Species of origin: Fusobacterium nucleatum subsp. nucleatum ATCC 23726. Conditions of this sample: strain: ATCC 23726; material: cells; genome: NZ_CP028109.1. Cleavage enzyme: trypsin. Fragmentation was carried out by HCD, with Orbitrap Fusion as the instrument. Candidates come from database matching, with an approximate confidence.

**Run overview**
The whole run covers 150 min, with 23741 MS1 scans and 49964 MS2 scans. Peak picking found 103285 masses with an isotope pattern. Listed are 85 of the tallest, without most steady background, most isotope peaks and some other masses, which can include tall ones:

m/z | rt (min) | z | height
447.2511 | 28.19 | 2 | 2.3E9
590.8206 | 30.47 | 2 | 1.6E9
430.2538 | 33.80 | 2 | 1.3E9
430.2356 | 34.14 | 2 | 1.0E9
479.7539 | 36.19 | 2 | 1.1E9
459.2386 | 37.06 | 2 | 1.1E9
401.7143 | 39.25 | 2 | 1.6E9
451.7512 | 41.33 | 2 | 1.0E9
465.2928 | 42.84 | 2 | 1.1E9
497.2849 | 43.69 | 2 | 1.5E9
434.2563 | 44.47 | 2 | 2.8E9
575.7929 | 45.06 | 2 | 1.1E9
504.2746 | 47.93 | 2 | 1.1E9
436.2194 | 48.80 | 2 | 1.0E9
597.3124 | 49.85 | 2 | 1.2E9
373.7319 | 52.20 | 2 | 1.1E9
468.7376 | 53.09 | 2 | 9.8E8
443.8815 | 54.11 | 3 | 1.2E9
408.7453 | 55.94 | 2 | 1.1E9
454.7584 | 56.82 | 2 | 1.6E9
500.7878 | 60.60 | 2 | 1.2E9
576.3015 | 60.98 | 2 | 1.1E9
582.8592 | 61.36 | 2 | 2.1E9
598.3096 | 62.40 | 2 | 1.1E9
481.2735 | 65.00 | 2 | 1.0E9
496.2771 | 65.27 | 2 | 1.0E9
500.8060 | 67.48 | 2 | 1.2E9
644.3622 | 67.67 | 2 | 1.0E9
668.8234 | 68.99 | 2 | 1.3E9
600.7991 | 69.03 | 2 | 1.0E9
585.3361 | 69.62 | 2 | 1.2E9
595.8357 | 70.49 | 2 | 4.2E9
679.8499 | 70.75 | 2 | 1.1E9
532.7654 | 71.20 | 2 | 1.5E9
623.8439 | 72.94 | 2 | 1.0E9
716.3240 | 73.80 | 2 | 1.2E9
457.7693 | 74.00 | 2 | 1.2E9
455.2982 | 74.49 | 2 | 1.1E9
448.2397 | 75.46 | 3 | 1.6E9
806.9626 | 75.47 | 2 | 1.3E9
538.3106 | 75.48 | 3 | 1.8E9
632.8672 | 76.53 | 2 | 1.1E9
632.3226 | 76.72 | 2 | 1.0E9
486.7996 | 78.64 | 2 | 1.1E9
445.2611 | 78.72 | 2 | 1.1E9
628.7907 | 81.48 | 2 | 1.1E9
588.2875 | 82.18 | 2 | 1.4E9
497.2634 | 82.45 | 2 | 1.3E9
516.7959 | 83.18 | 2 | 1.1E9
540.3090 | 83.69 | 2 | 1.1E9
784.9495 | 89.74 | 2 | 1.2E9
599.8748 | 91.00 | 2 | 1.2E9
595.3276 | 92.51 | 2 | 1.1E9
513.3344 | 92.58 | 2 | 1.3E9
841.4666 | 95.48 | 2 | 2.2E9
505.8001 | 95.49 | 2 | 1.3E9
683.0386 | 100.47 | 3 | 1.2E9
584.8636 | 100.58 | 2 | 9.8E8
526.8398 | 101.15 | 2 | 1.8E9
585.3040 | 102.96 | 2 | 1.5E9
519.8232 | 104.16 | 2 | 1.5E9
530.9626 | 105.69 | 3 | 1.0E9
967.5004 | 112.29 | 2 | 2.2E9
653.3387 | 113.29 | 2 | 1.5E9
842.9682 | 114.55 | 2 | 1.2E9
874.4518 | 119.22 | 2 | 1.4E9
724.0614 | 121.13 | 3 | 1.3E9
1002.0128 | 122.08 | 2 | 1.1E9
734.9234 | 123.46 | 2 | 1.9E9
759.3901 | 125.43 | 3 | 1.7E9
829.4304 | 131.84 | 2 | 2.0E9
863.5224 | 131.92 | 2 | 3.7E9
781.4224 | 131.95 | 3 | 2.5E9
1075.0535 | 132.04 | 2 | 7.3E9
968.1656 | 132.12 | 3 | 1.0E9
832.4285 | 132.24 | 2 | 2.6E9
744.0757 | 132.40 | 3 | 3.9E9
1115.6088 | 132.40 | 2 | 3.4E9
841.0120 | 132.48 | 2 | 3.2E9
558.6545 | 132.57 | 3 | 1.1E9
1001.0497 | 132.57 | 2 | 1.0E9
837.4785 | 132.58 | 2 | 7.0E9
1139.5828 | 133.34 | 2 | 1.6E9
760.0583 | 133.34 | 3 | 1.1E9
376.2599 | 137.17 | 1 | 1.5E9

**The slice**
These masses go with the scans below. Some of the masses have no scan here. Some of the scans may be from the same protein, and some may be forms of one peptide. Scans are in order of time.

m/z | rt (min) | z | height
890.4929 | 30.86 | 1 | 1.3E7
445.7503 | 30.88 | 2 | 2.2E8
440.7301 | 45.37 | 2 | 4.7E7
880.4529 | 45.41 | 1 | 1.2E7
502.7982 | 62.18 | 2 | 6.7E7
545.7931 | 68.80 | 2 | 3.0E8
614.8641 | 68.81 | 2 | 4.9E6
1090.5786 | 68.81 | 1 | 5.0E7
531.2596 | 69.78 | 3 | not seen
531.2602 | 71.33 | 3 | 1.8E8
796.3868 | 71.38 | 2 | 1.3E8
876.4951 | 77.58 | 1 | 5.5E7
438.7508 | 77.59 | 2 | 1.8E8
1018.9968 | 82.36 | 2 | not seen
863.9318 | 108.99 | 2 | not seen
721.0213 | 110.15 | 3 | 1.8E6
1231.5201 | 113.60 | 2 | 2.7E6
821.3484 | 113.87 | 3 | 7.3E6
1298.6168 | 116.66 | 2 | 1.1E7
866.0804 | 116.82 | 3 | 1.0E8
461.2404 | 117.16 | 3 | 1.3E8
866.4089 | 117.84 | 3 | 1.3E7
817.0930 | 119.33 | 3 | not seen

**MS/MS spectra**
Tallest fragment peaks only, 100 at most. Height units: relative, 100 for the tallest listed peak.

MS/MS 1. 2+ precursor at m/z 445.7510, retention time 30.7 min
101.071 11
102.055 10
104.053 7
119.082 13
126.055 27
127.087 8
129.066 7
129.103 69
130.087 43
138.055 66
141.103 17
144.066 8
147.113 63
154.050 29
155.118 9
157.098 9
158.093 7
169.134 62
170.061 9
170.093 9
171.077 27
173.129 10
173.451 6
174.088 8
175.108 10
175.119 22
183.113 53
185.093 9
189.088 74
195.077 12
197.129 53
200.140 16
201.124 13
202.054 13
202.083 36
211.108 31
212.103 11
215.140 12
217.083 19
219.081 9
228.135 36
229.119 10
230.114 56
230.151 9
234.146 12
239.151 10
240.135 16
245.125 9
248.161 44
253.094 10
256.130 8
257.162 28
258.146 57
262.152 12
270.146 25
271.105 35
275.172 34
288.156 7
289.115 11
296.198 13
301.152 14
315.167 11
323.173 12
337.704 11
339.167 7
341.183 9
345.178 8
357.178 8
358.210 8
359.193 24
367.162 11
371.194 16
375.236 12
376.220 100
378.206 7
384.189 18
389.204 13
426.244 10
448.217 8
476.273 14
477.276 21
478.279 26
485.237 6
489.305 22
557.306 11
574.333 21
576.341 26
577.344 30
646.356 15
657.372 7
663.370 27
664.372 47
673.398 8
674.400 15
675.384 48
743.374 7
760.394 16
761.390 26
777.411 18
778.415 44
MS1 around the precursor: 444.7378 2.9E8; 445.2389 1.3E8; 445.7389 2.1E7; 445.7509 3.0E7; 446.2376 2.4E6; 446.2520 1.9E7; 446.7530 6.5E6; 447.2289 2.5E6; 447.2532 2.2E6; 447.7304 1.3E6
Candidate sequences:
* INSSITQK (99%)
What each peak is: 147.113 is y1; 275.172 is y2; 376.220 is y3; 489.305 is y4; 576.341 is y5; 663.370 is y6; 777.411 is y7; 228.135 is b2; 315.167 is b3; 129.103 is y1-18; 130.087 is y1-17; 257.162 is y2-18; 258.146 is y2-17; 358.210 is y3-18; 359.193 is y3-17; 211.108 is b2-17; 384.189 is b4-18; 200.140 is a2; 270.146 is int. SSI-18; 271.105 is int. NSS-18; 288.156 is int. SSI; 289.115 is int. NSS; 389.204 is int. SSIT; 101.071 is immonium Q

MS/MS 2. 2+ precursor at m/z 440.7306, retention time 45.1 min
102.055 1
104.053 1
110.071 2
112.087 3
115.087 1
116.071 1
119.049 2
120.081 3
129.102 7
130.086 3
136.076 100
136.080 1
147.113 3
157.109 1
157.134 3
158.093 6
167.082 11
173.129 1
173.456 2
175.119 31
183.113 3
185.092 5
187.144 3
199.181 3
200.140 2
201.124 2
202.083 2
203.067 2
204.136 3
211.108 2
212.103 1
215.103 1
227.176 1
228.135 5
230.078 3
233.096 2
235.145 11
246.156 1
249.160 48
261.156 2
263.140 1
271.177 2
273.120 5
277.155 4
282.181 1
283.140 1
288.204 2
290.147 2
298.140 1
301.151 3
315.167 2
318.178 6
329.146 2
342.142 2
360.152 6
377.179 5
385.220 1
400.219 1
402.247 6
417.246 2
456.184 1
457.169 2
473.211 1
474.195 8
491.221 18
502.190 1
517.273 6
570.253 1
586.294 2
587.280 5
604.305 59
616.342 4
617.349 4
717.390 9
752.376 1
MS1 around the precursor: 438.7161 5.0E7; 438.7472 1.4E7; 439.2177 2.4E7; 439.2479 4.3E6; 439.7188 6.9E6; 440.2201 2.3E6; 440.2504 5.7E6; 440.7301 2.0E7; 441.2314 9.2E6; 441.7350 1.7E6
Candidate sequences:
* YILNSDR (99%)
What each peak is: 175.119 is y1; 290.147 is y2; 377.179 is y3; 491.221 is y4; 604.305 is y5; 717.390 is y6; 277.155 is b2; 157.109 is y1-18; 158.093 is y1-17; 273.120 is y2-17; 360.152 is y3-17; 473.211 is y4-18; 474.195 is y4-17; 586.294 is y5-18; 587.280 is y5-17; 249.160 is a2; 199.181 is int. IL-28; 200.140 is int. LN-28; 202.083 is int. NS; 203.067 is int. SD; 227.176 is int. IL; 228.135 is int. LN; 315.167 is int. LNS; 112.087 is immonium R-17; 136.076 is immonium Y

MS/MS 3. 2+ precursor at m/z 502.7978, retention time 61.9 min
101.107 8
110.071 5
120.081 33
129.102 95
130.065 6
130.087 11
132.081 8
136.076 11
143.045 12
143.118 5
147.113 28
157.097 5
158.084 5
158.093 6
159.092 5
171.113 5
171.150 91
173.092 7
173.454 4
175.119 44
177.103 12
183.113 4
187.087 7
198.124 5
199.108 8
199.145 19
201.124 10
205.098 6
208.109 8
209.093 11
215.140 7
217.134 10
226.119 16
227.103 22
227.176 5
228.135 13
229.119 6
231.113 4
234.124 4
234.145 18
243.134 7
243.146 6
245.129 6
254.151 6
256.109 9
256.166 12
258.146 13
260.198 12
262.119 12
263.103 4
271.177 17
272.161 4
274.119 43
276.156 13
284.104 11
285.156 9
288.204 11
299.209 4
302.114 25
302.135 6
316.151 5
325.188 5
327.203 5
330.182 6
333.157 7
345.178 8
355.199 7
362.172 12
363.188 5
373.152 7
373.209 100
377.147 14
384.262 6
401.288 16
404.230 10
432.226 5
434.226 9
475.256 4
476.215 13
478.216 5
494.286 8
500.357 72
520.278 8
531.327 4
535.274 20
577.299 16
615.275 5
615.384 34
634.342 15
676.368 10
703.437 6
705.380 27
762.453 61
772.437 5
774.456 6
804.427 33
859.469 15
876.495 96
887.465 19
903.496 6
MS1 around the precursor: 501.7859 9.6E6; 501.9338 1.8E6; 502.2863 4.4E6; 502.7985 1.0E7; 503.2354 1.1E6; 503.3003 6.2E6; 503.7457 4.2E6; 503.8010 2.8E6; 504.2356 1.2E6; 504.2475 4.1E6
Candidate sequences:
* KNFDVIIR (99%)
What each peak is: 175.119 is y1; 288.204 is y2; 401.288 is y3; 500.357 is y4; 615.384 is y5; 762.453 is y6; 876.495 is y7; 243.146 is b2; 158.093 is y1-17; 271.177 is y2-17; 384.262 is y3-17; 859.469 is y7-17; 226.119 is b2-17; 101.107 is a1; 494.286 is p-17(2+); 362.172 is int. FDV; 377.147 is int. NFD; 475.256 is int. FDVI; 476.215 is int. NFDV; 120.081 is immonium F
Probably co-isolated: VVGAVGFPEK (2+), giving 147.113 is y1; 199.145 is b2; 256.166 is b3; 276.156 is y2; 327.203 is b4; 373.209 is y3; 520.278 is y4; 577.299 is y5; 676.368 is y6; 804.427 is y8; 903.496 is y9

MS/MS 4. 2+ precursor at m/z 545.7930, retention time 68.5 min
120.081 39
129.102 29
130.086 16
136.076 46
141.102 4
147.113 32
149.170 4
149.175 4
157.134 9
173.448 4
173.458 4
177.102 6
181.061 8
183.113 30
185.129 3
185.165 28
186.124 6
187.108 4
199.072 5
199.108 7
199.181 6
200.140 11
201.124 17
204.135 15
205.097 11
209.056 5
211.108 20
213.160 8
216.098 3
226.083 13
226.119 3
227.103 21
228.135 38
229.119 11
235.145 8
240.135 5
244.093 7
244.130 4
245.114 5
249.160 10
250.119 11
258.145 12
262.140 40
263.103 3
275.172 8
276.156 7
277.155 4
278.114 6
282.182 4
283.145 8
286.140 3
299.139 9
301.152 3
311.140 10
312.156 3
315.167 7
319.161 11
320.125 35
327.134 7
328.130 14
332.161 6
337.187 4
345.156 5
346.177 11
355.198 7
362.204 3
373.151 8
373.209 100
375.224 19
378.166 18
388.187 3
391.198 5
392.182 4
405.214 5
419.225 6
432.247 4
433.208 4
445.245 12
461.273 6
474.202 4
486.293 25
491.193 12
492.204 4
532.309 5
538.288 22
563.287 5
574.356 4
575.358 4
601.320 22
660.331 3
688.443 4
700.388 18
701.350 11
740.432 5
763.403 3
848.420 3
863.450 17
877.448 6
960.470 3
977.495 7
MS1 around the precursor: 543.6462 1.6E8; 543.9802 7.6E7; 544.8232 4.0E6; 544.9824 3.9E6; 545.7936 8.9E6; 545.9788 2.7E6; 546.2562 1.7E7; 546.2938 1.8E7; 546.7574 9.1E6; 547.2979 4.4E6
Candidate sequences:
* LNYVDLPEK (99%)
What each peak is: 147.113 is y1; 276.156 is y2; 373.209 is y3; 486.293 is y4; 601.320 is y5; 700.388 is y6; 863.450 is y7; 977.495 is y8; 228.135 is b2; 391.198 is b3; 129.102 is y1-18; 130.086 is y1-17; 258.145 is y2-18; 355.198 is y3-18; 960.470 is y8-17; 211.108 is b2-17; 701.350 is b6-17; 200.140 is a2; 378.166 is int. YVD; 136.076 is immonium Y

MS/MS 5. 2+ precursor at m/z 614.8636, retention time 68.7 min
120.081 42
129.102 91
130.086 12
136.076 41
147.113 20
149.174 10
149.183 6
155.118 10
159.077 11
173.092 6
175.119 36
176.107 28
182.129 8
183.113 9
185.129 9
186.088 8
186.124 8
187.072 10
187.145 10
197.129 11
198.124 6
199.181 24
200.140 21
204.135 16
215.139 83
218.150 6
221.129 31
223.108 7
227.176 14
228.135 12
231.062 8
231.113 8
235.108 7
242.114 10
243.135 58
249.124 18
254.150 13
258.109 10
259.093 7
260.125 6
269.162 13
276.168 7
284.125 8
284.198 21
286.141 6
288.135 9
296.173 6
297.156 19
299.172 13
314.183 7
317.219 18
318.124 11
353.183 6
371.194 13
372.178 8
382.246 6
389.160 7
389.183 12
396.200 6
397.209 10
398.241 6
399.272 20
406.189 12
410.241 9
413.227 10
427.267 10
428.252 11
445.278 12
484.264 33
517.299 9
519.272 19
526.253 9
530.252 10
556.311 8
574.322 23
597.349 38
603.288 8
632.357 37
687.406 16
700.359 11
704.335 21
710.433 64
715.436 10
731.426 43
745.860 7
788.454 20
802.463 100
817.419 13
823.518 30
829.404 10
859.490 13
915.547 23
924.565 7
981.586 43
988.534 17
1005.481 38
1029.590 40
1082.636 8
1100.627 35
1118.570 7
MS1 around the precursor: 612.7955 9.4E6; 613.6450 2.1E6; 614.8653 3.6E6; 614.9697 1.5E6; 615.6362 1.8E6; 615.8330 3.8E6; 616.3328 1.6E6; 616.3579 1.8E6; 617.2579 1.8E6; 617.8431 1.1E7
Candidate sequences:
* KANIAVIIAC(cam)R (99%)
What each peak is: 175.119 is y1; 406.189 is y3; 519.272 is y4; 632.357 is y5; 731.426 is y6; 802.463 is y7; 915.547 is y8; 1029.590 is y9; 1100.627 is y10; 200.140 is b2; 314.183 is b3; 427.267 is b4; 318.124 is y2-17; 389.160 is y3-17; 182.129 is b2-18; 183.113 is b2-17; 296.173 is b3-18; 297.156 is b3-17; 410.241 is b4-17; 399.272 is a4; 284.198 is int. IAV; 299.172 is int. ANI; 398.241 is int. NIAV
Probably co-isolated: LEEATIEQLGK (2+), giving 147.113 is y1; 204.135 is y2; 243.135 is b2; 317.219 is y3; 372.178 is b3; 445.278 is y4; 574.322 is y5; 687.406 is y6; 788.454 is y7; 859.490 is y8; 988.534 is y9

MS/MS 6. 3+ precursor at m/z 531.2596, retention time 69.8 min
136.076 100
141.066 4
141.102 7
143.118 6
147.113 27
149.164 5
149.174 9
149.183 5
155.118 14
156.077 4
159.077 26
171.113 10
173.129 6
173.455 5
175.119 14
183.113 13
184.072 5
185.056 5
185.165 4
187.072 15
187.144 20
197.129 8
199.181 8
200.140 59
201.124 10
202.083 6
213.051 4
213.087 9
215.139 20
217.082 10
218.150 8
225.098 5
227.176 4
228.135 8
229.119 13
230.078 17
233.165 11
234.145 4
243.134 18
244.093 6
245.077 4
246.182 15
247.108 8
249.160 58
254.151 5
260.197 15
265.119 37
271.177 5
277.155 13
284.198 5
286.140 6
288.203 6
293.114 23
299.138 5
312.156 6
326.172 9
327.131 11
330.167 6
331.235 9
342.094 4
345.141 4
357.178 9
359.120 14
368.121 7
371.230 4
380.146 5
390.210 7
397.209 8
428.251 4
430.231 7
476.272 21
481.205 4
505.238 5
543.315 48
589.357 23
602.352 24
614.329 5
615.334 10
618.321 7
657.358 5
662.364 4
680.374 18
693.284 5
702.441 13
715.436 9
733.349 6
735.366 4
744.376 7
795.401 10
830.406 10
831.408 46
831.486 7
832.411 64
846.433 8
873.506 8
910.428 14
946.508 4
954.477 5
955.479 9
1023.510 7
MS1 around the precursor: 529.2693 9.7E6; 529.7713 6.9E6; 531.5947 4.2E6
Candidate sequences:
* LYEYLDDHPDIAK (99%)
What each peak is: 147.113 is y1; 218.150 is y2; 331.235 is y3; 543.315 is y5; 680.374 is y6; 795.401 is y7; 910.428 is y8; 1023.510 is y9; 277.155 is b2; 200.140 is y2-18; 201.124 is y2-17; 428.251 is y4-18; 662.364 is y6-18; 249.160 is a2; 326.172 is int. PDI; 368.121 is int. DDH; 397.209 is int. PDIA; 481.205 is int. LDDH; 136.076 is immonium Y

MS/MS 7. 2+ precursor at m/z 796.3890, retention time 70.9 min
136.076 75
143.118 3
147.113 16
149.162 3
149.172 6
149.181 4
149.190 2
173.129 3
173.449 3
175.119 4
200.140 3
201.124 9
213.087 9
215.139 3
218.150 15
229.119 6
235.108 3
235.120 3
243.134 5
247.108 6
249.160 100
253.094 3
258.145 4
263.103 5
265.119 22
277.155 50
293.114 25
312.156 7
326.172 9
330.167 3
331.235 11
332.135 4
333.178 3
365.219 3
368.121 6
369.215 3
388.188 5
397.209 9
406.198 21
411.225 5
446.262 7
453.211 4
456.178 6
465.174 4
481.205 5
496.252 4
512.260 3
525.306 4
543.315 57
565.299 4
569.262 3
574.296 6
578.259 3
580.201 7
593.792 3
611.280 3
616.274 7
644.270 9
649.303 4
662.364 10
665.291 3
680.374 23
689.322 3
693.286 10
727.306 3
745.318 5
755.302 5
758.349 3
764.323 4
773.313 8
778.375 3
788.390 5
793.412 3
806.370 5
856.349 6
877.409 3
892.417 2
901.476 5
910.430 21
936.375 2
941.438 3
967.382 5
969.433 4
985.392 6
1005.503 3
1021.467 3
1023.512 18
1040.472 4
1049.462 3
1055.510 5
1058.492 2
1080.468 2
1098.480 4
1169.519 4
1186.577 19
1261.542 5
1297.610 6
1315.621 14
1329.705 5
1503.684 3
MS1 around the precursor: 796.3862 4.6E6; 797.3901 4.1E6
The same neutral mass as scan 6, at another charge. Shared peaks include scan 6's b2, y1, y2, y3, y5, y6, y8 and y9.
Candidate sequences:
* LYEYLDDHPDIAK (99%)
What each peak is: 147.113 is y1; 218.150 is y2; 331.235 is y3; 446.262 is y4; 543.315 is y5; 680.374 is y6; 910.430 is y8; 1023.512 is y9; 512.260 is y9(2+); 1186.577 is y10; 593.792 is y10(2+); 1315.621 is y11; 277.155 is b2; 406.198 is b3; 569.262 is b4; 1049.462 is b8; 1261.542 is b10; 200.140 is y2-18; 201.124 is y2-17; 525.306 is y5-18; 662.364 is y6-18; 778.375 is y7-17; 892.417 is y8-18; 1005.503 is y9-18; 1297.610 is y11-18; 649.303 is y11-18(2+); 388.188 is b3-18; 249.160 is a2; 1021.467 is a8; 213.087 is int. PD; 229.119 is int. LD; 235.120 is int. HP; 253.094 is int. DH; 265.119 is int. YE-28; 293.114 is int. YE; 326.172 is int. PDI; 368.121 is int. DDH; 397.209 is int. PDIA; 456.178 is int. YEY; 465.174 is int. DDHP; 481.205 is int. LDDH; 136.076 is immonium Y

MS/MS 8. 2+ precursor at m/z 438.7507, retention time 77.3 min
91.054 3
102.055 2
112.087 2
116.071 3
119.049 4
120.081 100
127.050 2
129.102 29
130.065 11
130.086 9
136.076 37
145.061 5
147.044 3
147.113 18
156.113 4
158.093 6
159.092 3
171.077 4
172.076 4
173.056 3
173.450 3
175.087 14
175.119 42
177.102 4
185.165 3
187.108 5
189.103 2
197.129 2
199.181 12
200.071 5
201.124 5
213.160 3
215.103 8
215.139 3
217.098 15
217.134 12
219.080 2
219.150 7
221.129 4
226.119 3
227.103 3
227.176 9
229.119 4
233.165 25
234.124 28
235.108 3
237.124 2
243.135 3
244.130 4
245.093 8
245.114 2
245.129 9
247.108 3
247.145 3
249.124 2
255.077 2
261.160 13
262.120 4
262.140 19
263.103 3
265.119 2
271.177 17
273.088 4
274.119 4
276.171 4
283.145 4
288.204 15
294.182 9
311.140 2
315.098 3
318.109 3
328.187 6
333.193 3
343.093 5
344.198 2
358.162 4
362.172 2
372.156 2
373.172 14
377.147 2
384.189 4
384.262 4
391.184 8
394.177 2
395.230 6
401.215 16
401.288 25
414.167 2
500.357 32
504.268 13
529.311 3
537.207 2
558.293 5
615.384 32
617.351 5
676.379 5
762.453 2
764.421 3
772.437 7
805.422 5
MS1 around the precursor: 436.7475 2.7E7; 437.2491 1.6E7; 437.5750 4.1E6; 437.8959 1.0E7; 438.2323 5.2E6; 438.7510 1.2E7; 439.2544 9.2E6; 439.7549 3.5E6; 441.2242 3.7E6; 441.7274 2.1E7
Against scan 3, the neutral mass is about 128.09 Da lighter. Recurring here: that scan's y1, y2, y3, y4, y5 and y6.
Candidate sequences:
* NFDVIIR (99%)
What each peak is: 175.119 is y1; 288.204 is y2; 401.288 is y3; 500.357 is y4; 615.384 is y5; 762.453 is y6; 262.120 is b2; 377.147 is b3; 158.093 is y1-17; 271.177 is y2-17; 384.262 is y3-17; 245.093 is b2-17; 234.124 is a2; 328.187 is int. DVI; 362.172 is int. FDV; 112.087 is immonium R-17; 120.081 is immonium F

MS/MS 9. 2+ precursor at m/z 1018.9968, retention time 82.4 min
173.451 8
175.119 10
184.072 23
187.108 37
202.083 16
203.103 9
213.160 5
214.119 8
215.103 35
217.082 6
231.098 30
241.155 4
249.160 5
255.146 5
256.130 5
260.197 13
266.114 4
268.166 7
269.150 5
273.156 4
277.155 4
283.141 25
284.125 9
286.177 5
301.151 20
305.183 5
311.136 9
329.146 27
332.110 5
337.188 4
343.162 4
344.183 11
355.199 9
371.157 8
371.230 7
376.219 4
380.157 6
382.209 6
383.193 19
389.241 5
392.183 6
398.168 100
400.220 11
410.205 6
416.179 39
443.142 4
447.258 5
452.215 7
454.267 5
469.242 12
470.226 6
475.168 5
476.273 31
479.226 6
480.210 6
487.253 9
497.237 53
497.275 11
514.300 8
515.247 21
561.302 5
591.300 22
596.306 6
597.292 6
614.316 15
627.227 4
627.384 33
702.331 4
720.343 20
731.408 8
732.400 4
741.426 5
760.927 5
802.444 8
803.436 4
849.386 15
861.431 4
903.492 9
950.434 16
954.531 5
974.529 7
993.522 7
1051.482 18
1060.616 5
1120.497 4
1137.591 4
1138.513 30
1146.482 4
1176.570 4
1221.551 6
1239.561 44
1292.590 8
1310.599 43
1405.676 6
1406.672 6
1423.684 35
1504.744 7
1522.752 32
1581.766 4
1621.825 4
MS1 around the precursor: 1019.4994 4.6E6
Candidate sequences:
* DVNSVVLATSTTEEDSELK (99%)
What each peak is: 260.197 is y2; 389.241 is y3; 476.273 is y4; 591.300 is y5; 720.343 is y6; 849.386 is y7; 950.434 is y8; 1051.482 is y9; 1138.513 is y10; 1239.561 is y11; 1310.599 is y12; 1423.684 is y13; 1522.752 is y14; 1621.825 is y15; 215.103 is b2; 329.146 is b3; 416.179 is b4; 515.247 is b5; 614.316 is b6; 371.230 is y3-18; 702.331 is y6-18; 1120.497 is y10-18; 1221.551 is y11-18; 1292.590 is y12-18; 1405.676 is y13-18; 1504.744 is y14-18; 311.136 is b3-18; 398.168 is b4-18; 497.237 is b5-18; 596.306 is b6-18; 597.292 is b6-17; 187.108 is a2; 301.151 is a3; 487.253 is a5; 184.072 is int. NS-18; 202.083 is int. NS; 203.103 is int. TT; 213.160 is int. VL; 214.119 is int. VN; 217.082 is int. SE; 231.098 is int. TE; 268.166 is int. SVV-18; 286.177 is int. SVV; 332.110 is int. EDS; 400.220 is int. VNSV; 475.168 is int. TEED; 1406.672 is y13-18 isotope

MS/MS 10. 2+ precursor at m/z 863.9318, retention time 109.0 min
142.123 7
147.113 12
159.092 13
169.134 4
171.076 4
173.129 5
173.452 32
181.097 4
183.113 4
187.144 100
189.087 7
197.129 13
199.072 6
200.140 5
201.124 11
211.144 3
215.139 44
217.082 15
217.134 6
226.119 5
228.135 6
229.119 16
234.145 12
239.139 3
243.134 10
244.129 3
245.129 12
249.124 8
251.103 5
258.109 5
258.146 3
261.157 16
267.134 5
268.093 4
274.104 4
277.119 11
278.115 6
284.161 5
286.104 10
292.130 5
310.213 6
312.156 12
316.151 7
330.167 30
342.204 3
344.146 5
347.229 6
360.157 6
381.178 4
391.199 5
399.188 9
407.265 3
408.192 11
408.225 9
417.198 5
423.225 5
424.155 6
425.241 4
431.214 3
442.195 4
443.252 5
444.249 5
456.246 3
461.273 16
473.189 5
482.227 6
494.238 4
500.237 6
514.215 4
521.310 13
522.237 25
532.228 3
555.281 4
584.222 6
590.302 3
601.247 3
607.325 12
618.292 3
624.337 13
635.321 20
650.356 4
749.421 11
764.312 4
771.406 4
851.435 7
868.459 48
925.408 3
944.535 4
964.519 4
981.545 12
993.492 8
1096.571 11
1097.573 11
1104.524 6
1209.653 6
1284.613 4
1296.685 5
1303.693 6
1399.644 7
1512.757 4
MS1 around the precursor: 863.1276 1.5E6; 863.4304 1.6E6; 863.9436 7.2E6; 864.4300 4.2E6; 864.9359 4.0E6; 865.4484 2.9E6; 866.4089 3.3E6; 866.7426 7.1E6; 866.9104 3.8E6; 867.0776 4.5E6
Candidate sequences:
* LTLDYQEDLDLFNK (99%)
What each peak is: 147.113 is y1; 261.157 is y2; 408.225 is y3; 521.310 is y4; 749.421 is y6; 993.492 is y8; 1284.613 is y10; 1399.644 is y11; 215.139 is b2; 443.252 is b4; 244.129 is y2-17; 391.199 is y3-17; 1104.524 is y9-17; 197.129 is b2-18; 310.213 is b3-18; 425.241 is b4-18; 187.144 is a2; 312.156 is int. TLD-18; 330.167 is int. TLD; 342.204 is int. LDL; 344.146 is int. DLD; 473.189 is int. EDLD

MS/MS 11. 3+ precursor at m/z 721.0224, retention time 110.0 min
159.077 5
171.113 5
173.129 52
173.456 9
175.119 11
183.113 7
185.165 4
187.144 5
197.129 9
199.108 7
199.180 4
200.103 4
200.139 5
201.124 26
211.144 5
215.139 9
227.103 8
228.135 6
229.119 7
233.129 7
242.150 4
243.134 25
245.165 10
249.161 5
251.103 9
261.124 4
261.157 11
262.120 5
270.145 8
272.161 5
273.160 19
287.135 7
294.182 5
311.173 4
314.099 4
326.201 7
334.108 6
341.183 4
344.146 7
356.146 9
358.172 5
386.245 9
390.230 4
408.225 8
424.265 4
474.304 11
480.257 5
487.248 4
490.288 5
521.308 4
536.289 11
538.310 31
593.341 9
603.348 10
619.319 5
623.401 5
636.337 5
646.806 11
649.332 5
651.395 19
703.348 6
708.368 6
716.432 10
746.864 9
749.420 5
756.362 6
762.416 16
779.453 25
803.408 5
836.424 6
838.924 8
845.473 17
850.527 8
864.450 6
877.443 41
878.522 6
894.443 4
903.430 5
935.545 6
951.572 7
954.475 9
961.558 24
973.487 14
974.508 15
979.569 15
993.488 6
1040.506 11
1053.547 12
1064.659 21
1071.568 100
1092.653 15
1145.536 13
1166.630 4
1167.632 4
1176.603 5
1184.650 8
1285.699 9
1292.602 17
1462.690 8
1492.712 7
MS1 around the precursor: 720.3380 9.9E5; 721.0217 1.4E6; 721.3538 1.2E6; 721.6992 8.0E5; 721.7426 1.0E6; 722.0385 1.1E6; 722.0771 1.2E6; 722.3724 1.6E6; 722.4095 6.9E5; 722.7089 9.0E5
Against scan 10, the neutral mass is about 434.20 Da heavier. Shared peaks include scan 10's y2, y3, y4, y6 and y8. Moved by the same mass: that scan's b2 to 649.332 (b5 here), b4 to 877.443 (b7 here).
Candidate sequences:
* DYRLTLDYQEDLDLFNK (90%)
What each peak is: 261.157 is y2; 408.225 is y3; 521.308 is y4; 636.337 is y5; 749.420 is y6; 864.450 is y7; 993.488 is y8; 649.332 is b5; 762.416 is b6; 877.443 is b7; 1040.506 is b8; 251.103 is a2
Probably co-isolated: RGPLNIQVTLPEEIEISVR (3+), giving 175.119 is y1; 424.265 is b4; 474.304 is y4; 538.310 is b5; 603.348 is y5; 651.395 is b6; 716.432 is y6; 779.453 is b7; 845.473 is y7; 878.522 is b8; 979.569 is b9; 1071.568 is y9; 1092.653 is b10; 1184.650 is y10; 1285.699 is y11

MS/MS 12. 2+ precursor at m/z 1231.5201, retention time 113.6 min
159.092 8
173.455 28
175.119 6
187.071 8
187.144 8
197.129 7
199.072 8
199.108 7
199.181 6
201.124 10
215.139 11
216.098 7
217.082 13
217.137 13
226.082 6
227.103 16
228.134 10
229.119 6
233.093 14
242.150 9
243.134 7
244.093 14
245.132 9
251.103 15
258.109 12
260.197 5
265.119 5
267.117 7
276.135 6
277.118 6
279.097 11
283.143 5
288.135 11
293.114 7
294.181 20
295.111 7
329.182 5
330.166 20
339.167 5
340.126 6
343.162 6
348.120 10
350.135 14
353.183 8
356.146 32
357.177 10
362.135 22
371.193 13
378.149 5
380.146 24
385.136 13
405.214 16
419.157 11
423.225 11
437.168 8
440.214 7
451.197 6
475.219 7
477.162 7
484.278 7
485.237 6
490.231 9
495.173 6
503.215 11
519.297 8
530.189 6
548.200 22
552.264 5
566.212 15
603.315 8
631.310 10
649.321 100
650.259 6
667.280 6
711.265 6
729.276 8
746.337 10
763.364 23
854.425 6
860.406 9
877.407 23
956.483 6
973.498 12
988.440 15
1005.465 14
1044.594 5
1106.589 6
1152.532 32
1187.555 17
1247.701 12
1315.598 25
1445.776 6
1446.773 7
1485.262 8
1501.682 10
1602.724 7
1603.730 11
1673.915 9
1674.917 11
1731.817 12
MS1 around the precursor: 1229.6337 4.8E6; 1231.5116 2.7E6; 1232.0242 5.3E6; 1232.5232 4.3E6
Candidate sequences:
* ADYSEYMTWYFQNNPEEFK (99%)
What each peak is: 294.181 is y2; 423.225 is y3; 552.264 is y4; 649.321 is y5; 763.364 is y6; 877.407 is y7; 1005.465 is y8; 1152.532 is y9; 1315.598 is y10; 1501.682 is y11; 1602.724 is y12; 187.071 is b2; 350.135 is b3; 437.168 is b4; 566.212 is b5; 729.276 is b6; 405.214 is y3-18; 631.310 is y5-18; 746.337 is y6-17; 988.440 is y8-17; 419.157 is b4-18; 548.200 is b5-18; 711.265 is b6-18; 356.146 is int. PEE; 362.135 is int. YSE-18; 380.146 is int. YSE; 451.197 is int. TWY; 495.173 is int. DYSE; 503.215 is int. PEEF; 159.092 is immonium W; 1603.730 is y12 isotope

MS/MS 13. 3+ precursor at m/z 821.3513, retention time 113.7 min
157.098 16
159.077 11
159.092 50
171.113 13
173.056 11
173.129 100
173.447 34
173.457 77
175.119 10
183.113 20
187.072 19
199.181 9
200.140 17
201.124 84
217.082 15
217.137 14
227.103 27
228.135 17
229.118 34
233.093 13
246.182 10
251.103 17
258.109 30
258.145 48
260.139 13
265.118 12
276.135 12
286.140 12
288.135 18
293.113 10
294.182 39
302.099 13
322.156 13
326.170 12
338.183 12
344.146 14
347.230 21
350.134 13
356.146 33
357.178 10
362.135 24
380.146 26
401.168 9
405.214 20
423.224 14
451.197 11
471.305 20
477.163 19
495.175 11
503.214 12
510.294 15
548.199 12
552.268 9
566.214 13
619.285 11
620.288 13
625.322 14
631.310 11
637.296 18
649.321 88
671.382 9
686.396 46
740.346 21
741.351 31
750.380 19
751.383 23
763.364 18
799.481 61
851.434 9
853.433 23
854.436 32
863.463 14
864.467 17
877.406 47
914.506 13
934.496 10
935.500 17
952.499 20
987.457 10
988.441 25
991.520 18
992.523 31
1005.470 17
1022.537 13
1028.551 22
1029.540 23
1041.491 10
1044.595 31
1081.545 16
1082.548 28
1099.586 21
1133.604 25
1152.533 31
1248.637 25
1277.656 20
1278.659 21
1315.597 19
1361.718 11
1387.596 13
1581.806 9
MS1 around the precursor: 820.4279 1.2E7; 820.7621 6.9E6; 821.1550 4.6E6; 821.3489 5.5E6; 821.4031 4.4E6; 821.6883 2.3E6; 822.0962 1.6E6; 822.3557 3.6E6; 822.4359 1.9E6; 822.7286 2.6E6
Same neutral mass as scan 12, at another charge and at about the same time. Recurring here: that scan's y3, y4, y5, y6, y7, y8, y9 and y10.
Candidate sequences:
* ADYSEYMTWYFQNNPEEFK (99%)
What each peak is: 294.182 is y2; 423.224 is y3; 552.268 is y4; 649.321 is y5; 763.364 is y6; 877.406 is y7; 1005.470 is y8; 1152.533 is y9; 1315.597 is y10; 187.072 is b2; 350.134 is b3; 566.214 is b5; 405.214 is y3-18; 631.310 is y5-18; 987.457 is y8-18; 988.441 is y8-17; 548.199 is b5-18; 159.077 is a2; 356.146 is int. PEE; 362.135 is int. YSE-18; 380.146 is int. YSE; 451.197 is int. TWY; 495.175 is int. DYSE; 503.214 is int. PEEF; 159.092 is immonium W

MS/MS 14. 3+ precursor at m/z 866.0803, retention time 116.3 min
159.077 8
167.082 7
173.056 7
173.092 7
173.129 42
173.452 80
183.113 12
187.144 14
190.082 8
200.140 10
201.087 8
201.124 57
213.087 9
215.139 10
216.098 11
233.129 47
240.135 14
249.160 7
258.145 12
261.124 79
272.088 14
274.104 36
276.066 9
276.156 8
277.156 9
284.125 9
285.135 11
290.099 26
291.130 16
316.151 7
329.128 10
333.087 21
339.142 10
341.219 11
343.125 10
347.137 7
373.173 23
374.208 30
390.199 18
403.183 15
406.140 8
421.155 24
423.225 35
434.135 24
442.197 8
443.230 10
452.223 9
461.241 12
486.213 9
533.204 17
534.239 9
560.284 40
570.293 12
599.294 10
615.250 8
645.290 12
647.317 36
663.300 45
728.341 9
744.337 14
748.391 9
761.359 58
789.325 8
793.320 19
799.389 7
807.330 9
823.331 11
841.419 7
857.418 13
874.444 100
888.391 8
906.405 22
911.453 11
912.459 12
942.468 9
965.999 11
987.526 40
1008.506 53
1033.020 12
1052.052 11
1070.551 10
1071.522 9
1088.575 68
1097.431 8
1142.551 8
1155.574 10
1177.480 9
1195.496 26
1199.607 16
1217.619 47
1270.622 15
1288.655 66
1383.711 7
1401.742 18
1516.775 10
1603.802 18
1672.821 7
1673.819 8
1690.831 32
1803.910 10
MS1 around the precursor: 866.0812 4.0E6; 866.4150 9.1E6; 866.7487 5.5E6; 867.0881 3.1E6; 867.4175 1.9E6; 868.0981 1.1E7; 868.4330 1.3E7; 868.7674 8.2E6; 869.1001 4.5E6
Candidate sequences:
* VTGDC(cam)PYLSSDIAETILNSHFEK (99%)
What each peak is: 276.156 is y2; 423.225 is y3; 560.284 is y4; 647.317 is y5; 761.359 is y6; 874.444 is y7; 987.526 is y8; 1088.575 is y9; 1217.619 is y10; 1288.655 is y11; 1401.742 is y12; 1516.775 is y13; 1603.802 is y14; 1690.831 is y15; 1803.910 is y16; 201.124 is b2; 258.145 is b3; 373.173 is b4; 533.204 is b5; 793.320 is b7; 906.405 is b8; 1195.496 is b11; 744.337 is y6-17; 857.418 is y7-17; 1199.607 is y10-18; 1672.821 is y15-18; 1673.819 is y15-17; 183.113 is b2-18; 240.135 is b3-18; 888.391 is b8-18; 1177.480 is b11-18; 173.129 is a2; 159.077 is int. TG; 173.056 is int. GD; 173.092 is int. AE-28; 187.144 is int. TI-28; 201.087 is int. AE; 215.139 is int. TI; 233.129 is int. PY-28; 249.160 is int. YL-28; 261.124 is int. PY; 272.088 is int. SSD-18; 274.104 is int. TGD; 276.066 is int. DC(cam); 277.156 is int. YL; 285.135 is int. HF; 290.099 is int. SSD; 316.151 is int. SDI; 333.087 is int. GDC(cam); 339.142 is int. NSH; 341.219 is int. ILN; 374.208 is int. PYL; 403.183 is int. LSSD; 421.155 is int. C(cam)PY; 434.135 is int. TGDC(cam); 452.223 is int. LNSH; 461.241 is int. PYLS; 486.213 is int. NSHF; 534.239 is int. C(cam)PYL; 663.300 is int. PYLSSD
Probably co-isolated: MSQLDFPPFLDEYK (2+), giving 347.137 is b3; 911.453 is y7; 1008.506 is y8; 1155.574 is y9

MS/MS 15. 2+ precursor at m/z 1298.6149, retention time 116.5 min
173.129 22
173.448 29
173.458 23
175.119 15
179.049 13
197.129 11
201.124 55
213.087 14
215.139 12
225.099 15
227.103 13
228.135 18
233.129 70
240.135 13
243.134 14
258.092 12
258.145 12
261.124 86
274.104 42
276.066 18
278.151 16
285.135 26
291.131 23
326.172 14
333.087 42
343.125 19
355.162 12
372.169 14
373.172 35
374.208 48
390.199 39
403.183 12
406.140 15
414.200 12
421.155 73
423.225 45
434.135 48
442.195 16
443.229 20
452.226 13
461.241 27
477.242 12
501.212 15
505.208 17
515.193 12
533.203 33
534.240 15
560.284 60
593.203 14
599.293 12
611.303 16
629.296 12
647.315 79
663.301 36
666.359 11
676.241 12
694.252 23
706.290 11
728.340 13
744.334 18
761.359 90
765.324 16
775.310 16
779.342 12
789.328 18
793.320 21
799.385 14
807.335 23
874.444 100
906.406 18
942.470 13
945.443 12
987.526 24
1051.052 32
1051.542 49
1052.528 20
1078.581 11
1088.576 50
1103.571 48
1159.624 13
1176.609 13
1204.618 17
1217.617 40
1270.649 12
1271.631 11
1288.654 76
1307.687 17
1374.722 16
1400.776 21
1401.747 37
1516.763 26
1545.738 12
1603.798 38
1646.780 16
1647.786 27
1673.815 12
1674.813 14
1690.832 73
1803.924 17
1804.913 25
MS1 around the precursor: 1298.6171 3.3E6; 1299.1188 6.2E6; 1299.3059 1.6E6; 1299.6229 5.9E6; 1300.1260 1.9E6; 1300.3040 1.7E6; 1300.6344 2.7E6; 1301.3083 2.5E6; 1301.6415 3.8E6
The same neutral mass as scan 14, in a different charge state and at about the same time. Shared peaks include scan 14's y9, y10, y11, y12, y13, y14, y15 and y16.
Candidate sequences:
* VTGDC(cam)PYLSSDIAETILNSHFEK (99%)
What each peak is: 423.225 is y3; 560.284 is y4; 647.315 is y5; 761.359 is y6; 874.444 is y7; 987.526 is y8; 1088.576 is y9; 1217.617 is y10; 1288.654 is y11; 1401.747 is y12; 1516.763 is y13; 1603.798 is y14; 1690.832 is y15; 1803.924 is y16; 201.124 is b2; 258.145 is b3; 373.172 is b4; 533.203 is b5; 793.320 is b7; 906.406 is b8; 744.334 is y6-17; 1270.649 is y11-18; 1271.631 is y11-17; 1673.815 is y15-17; 240.135 is b3-18; 355.162 is b4-18; 515.193 is b5-18; 775.310 is b7-18; 173.129 is a2; 505.208 is a5; 765.324 is a7; 197.129 is int. TI-18; 215.139 is int. TI; 225.099 is int. SH; 228.135 is int. LN; 233.129 is int. PY-28; 258.092 is int. C(cam)P; 261.124 is int. PY; 274.104 is int. TGD; 276.066 is int. DC(cam); 285.135 is int. HF; 333.087 is int. GDC(cam); 372.169 is int. SHF; 374.208 is int. PYL; 403.183 is int. LSSD; 421.155 is int. C(cam)PY; 434.135 is int. TGDC(cam); 452.226 is int. LNSH; 461.241 is int. PYLS; 501.212 is int. SHFE; 534.240 is int. C(cam)PYL; 663.301 is int. PYLSSD; 1674.813 is y15-17 isotope; 1804.913 is y16 isotope

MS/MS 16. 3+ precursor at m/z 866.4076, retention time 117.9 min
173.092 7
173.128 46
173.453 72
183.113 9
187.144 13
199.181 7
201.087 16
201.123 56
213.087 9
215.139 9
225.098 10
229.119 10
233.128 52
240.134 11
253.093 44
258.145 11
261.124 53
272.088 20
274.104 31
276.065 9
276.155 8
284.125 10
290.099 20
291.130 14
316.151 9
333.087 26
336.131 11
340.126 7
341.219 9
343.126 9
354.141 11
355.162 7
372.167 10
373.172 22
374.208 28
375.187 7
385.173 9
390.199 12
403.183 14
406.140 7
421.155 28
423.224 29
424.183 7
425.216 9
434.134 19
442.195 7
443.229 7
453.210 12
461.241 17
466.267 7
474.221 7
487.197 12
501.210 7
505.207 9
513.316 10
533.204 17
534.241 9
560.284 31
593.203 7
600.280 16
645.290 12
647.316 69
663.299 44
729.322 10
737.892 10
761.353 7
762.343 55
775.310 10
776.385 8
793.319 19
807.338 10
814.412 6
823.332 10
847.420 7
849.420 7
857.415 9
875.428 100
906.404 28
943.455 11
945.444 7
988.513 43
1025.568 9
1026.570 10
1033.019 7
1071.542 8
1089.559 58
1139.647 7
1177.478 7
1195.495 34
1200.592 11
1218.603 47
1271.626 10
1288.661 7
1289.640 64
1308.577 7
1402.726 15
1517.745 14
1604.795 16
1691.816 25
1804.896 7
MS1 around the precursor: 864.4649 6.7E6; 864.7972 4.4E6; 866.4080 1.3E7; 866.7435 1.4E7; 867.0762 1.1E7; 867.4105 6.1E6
Relative to scan 14, this peptide measures about 0.98 Da heavier. The peaks in common include that scan's b5, b7, b8, b11, y2, y3, y4 and y5. Moved by the same mass: that scan's y6 to 762.343, y7 to 875.428, y8 to 988.513, y9 to 1089.559, y10 to 1218.603.
Candidate sequences:
* VTGDC(cam)PYLSSDIAETILN(deam)SHFEK (99%)
What each peak is: 276.155 is y2; 423.224 is y3; 560.284 is y4; 647.316 is y5; 762.343 is y6; 875.428 is y7; 988.513 is y8; 1089.559 is y9; 1218.603 is y10; 1289.640 is y11; 1402.726 is y12; 1517.745 is y13; 1604.795 is y14; 1691.816 is y15; 1804.896 is y16; 1033.019 is y18(2+); 201.123 is b2; 258.145 is b3; 373.172 is b4; 533.204 is b5; 793.319 is b7; 906.404 is b8; 1195.495 is b11; 1308.577 is b12; 857.415 is y7-18; 1071.542 is y9-18; 1200.592 is y10-18; 1271.626 is y11-18; 183.113 is b2-18; 240.134 is b3-18; 355.162 is b4-18; 775.310 is b7-18; 1177.478 is b11-18; 173.128 is a2; 505.207 is a5; 173.092 is int. AE-28; 187.144 is int. TI-28; 201.087 is int. AE; 215.139 is int. TI; 225.098 is int. SH; 229.119 is int. DI; 233.128 is int. PY-28; 261.124 is int. PY; 272.088 is int. SSD-18; 274.104 is int. TGD; 276.065 is int. DC(cam); 290.099 is int. SSD; 316.151 is int. SDI; 333.087 is int. GDC(cam); 340.126 is int. N(deam)SH; 372.167 is int. SHF; 374.208 is int. PYL; 403.183 is int. LSSD; 421.155 is int. C(cam)PY; 434.134 is int. TGDC(cam); 453.210 is int. LN(deam)SH; 461.241 is int. PYLS; 487.197 is int. N(deam)SHF; 501.210 is int. SHFE; 534.241 is int. C(cam)PYL; 663.299 is int. PYLSSD

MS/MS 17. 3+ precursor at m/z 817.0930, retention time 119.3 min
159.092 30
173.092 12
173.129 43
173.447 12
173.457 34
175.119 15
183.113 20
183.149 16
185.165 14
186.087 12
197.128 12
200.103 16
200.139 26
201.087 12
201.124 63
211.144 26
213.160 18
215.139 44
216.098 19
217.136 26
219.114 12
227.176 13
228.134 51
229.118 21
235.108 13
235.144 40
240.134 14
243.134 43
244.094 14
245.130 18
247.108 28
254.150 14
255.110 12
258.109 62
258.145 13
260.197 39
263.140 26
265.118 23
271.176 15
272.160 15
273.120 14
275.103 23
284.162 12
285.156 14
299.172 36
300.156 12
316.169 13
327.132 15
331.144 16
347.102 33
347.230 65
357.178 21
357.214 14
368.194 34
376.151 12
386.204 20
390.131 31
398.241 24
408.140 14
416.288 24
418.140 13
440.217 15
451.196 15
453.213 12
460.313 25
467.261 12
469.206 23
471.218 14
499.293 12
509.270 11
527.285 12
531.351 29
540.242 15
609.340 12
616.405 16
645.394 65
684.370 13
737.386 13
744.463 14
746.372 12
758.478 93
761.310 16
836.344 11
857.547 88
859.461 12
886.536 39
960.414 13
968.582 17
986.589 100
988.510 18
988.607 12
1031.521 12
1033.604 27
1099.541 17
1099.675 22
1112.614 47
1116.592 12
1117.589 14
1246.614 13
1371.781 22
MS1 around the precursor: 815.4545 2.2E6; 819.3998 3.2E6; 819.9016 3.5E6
Candidate sequences:
* GAEYSN(deam)GVGAAVGTNLEVINALSLK selected as M+1 (90%)
What each peak is: 260.197 is y2; 347.230 is y3; 460.313 is y4; 531.351 is y5; 645.394 is y6; 758.478 is y7; 857.547 is y8; 986.589 is y9; 1099.675 is y10; 1371.781 is y13; 258.109 is b3; 836.344 is b9; 968.582 is y9-18; 761.310 is b8-18; 960.414 is b11-18; 200.103 is int. GAA; 228.134 is int. VGA; 240.134 is int. VGT-18; 254.150 is int. ALS-18; 255.110 is int. GTN-18; 258.145 is int. VGT; 272.160 is int. ALS; 273.120 is int. GTN; 285.156 is int. GVGA; 299.172 is int. INA; 357.178 is int. NLE; 386.204 is int. GTNL; 398.241 is int. VINA

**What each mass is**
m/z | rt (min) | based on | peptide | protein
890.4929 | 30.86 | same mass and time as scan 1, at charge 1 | INSSITQK | spsF
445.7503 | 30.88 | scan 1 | INSSITQK | spsF
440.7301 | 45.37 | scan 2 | YILNSDR | spsF
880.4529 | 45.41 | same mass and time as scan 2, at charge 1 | YILNSDR | spsF
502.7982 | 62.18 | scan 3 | KNFDVIIR | spsF
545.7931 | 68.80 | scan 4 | LNYVDLPEK | spsF
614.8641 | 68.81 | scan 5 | KANIAVIIAC(cam)R | spsF
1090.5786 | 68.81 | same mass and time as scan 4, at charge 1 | LNYVDLPEK | spsF
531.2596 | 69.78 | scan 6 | LYEYLDDHPDIAK | spsF
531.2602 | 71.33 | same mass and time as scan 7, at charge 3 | LYEYLDDHPDIAK | spsF
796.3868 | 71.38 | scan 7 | LYEYLDDHPDIAK | spsF
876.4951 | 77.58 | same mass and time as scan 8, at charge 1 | NFDVIIR | spsF
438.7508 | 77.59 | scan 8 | NFDVIIR | spsF
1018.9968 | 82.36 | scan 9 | DVNSVVLATSTTEEDSELK | spsF
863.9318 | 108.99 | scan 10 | LTLDYQEDLDLFNK | spsF
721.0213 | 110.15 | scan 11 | DYRLTLDYQEDLDLFNK | spsF
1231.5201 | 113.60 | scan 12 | ADYSEYMTWYFQNNPEEFK | spsF
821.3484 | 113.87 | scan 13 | ADYSEYMTWYFQNNPEEFK | spsF
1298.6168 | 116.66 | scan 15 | VTGDC(cam)PYLSSDIAETILNSHFEK | spsF
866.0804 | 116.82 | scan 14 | VTGDC(cam)PYLSSDIAETILNSHFEK | spsF
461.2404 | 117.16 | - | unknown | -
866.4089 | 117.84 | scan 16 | VTGDC(cam)PYLSSDIAETILN(deam)SHFEK | spsF
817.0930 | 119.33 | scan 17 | GAEYSN(deam)GVGAAVGTNLEVINALSLK selected as M+1 | spsF

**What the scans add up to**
- Scans 1, 2, 3, 4, 5, 6, 7, 8, 9, 10, 11, 12, 13, 14, 15, 16 and 17: 13 peptides of Cytidylyltransferase (spsF, D5RFG0). These scans cover residues 318-324, 337-347, 379-397, 426-481, 490-517, 521-537 and 554-574 of its 595 residues.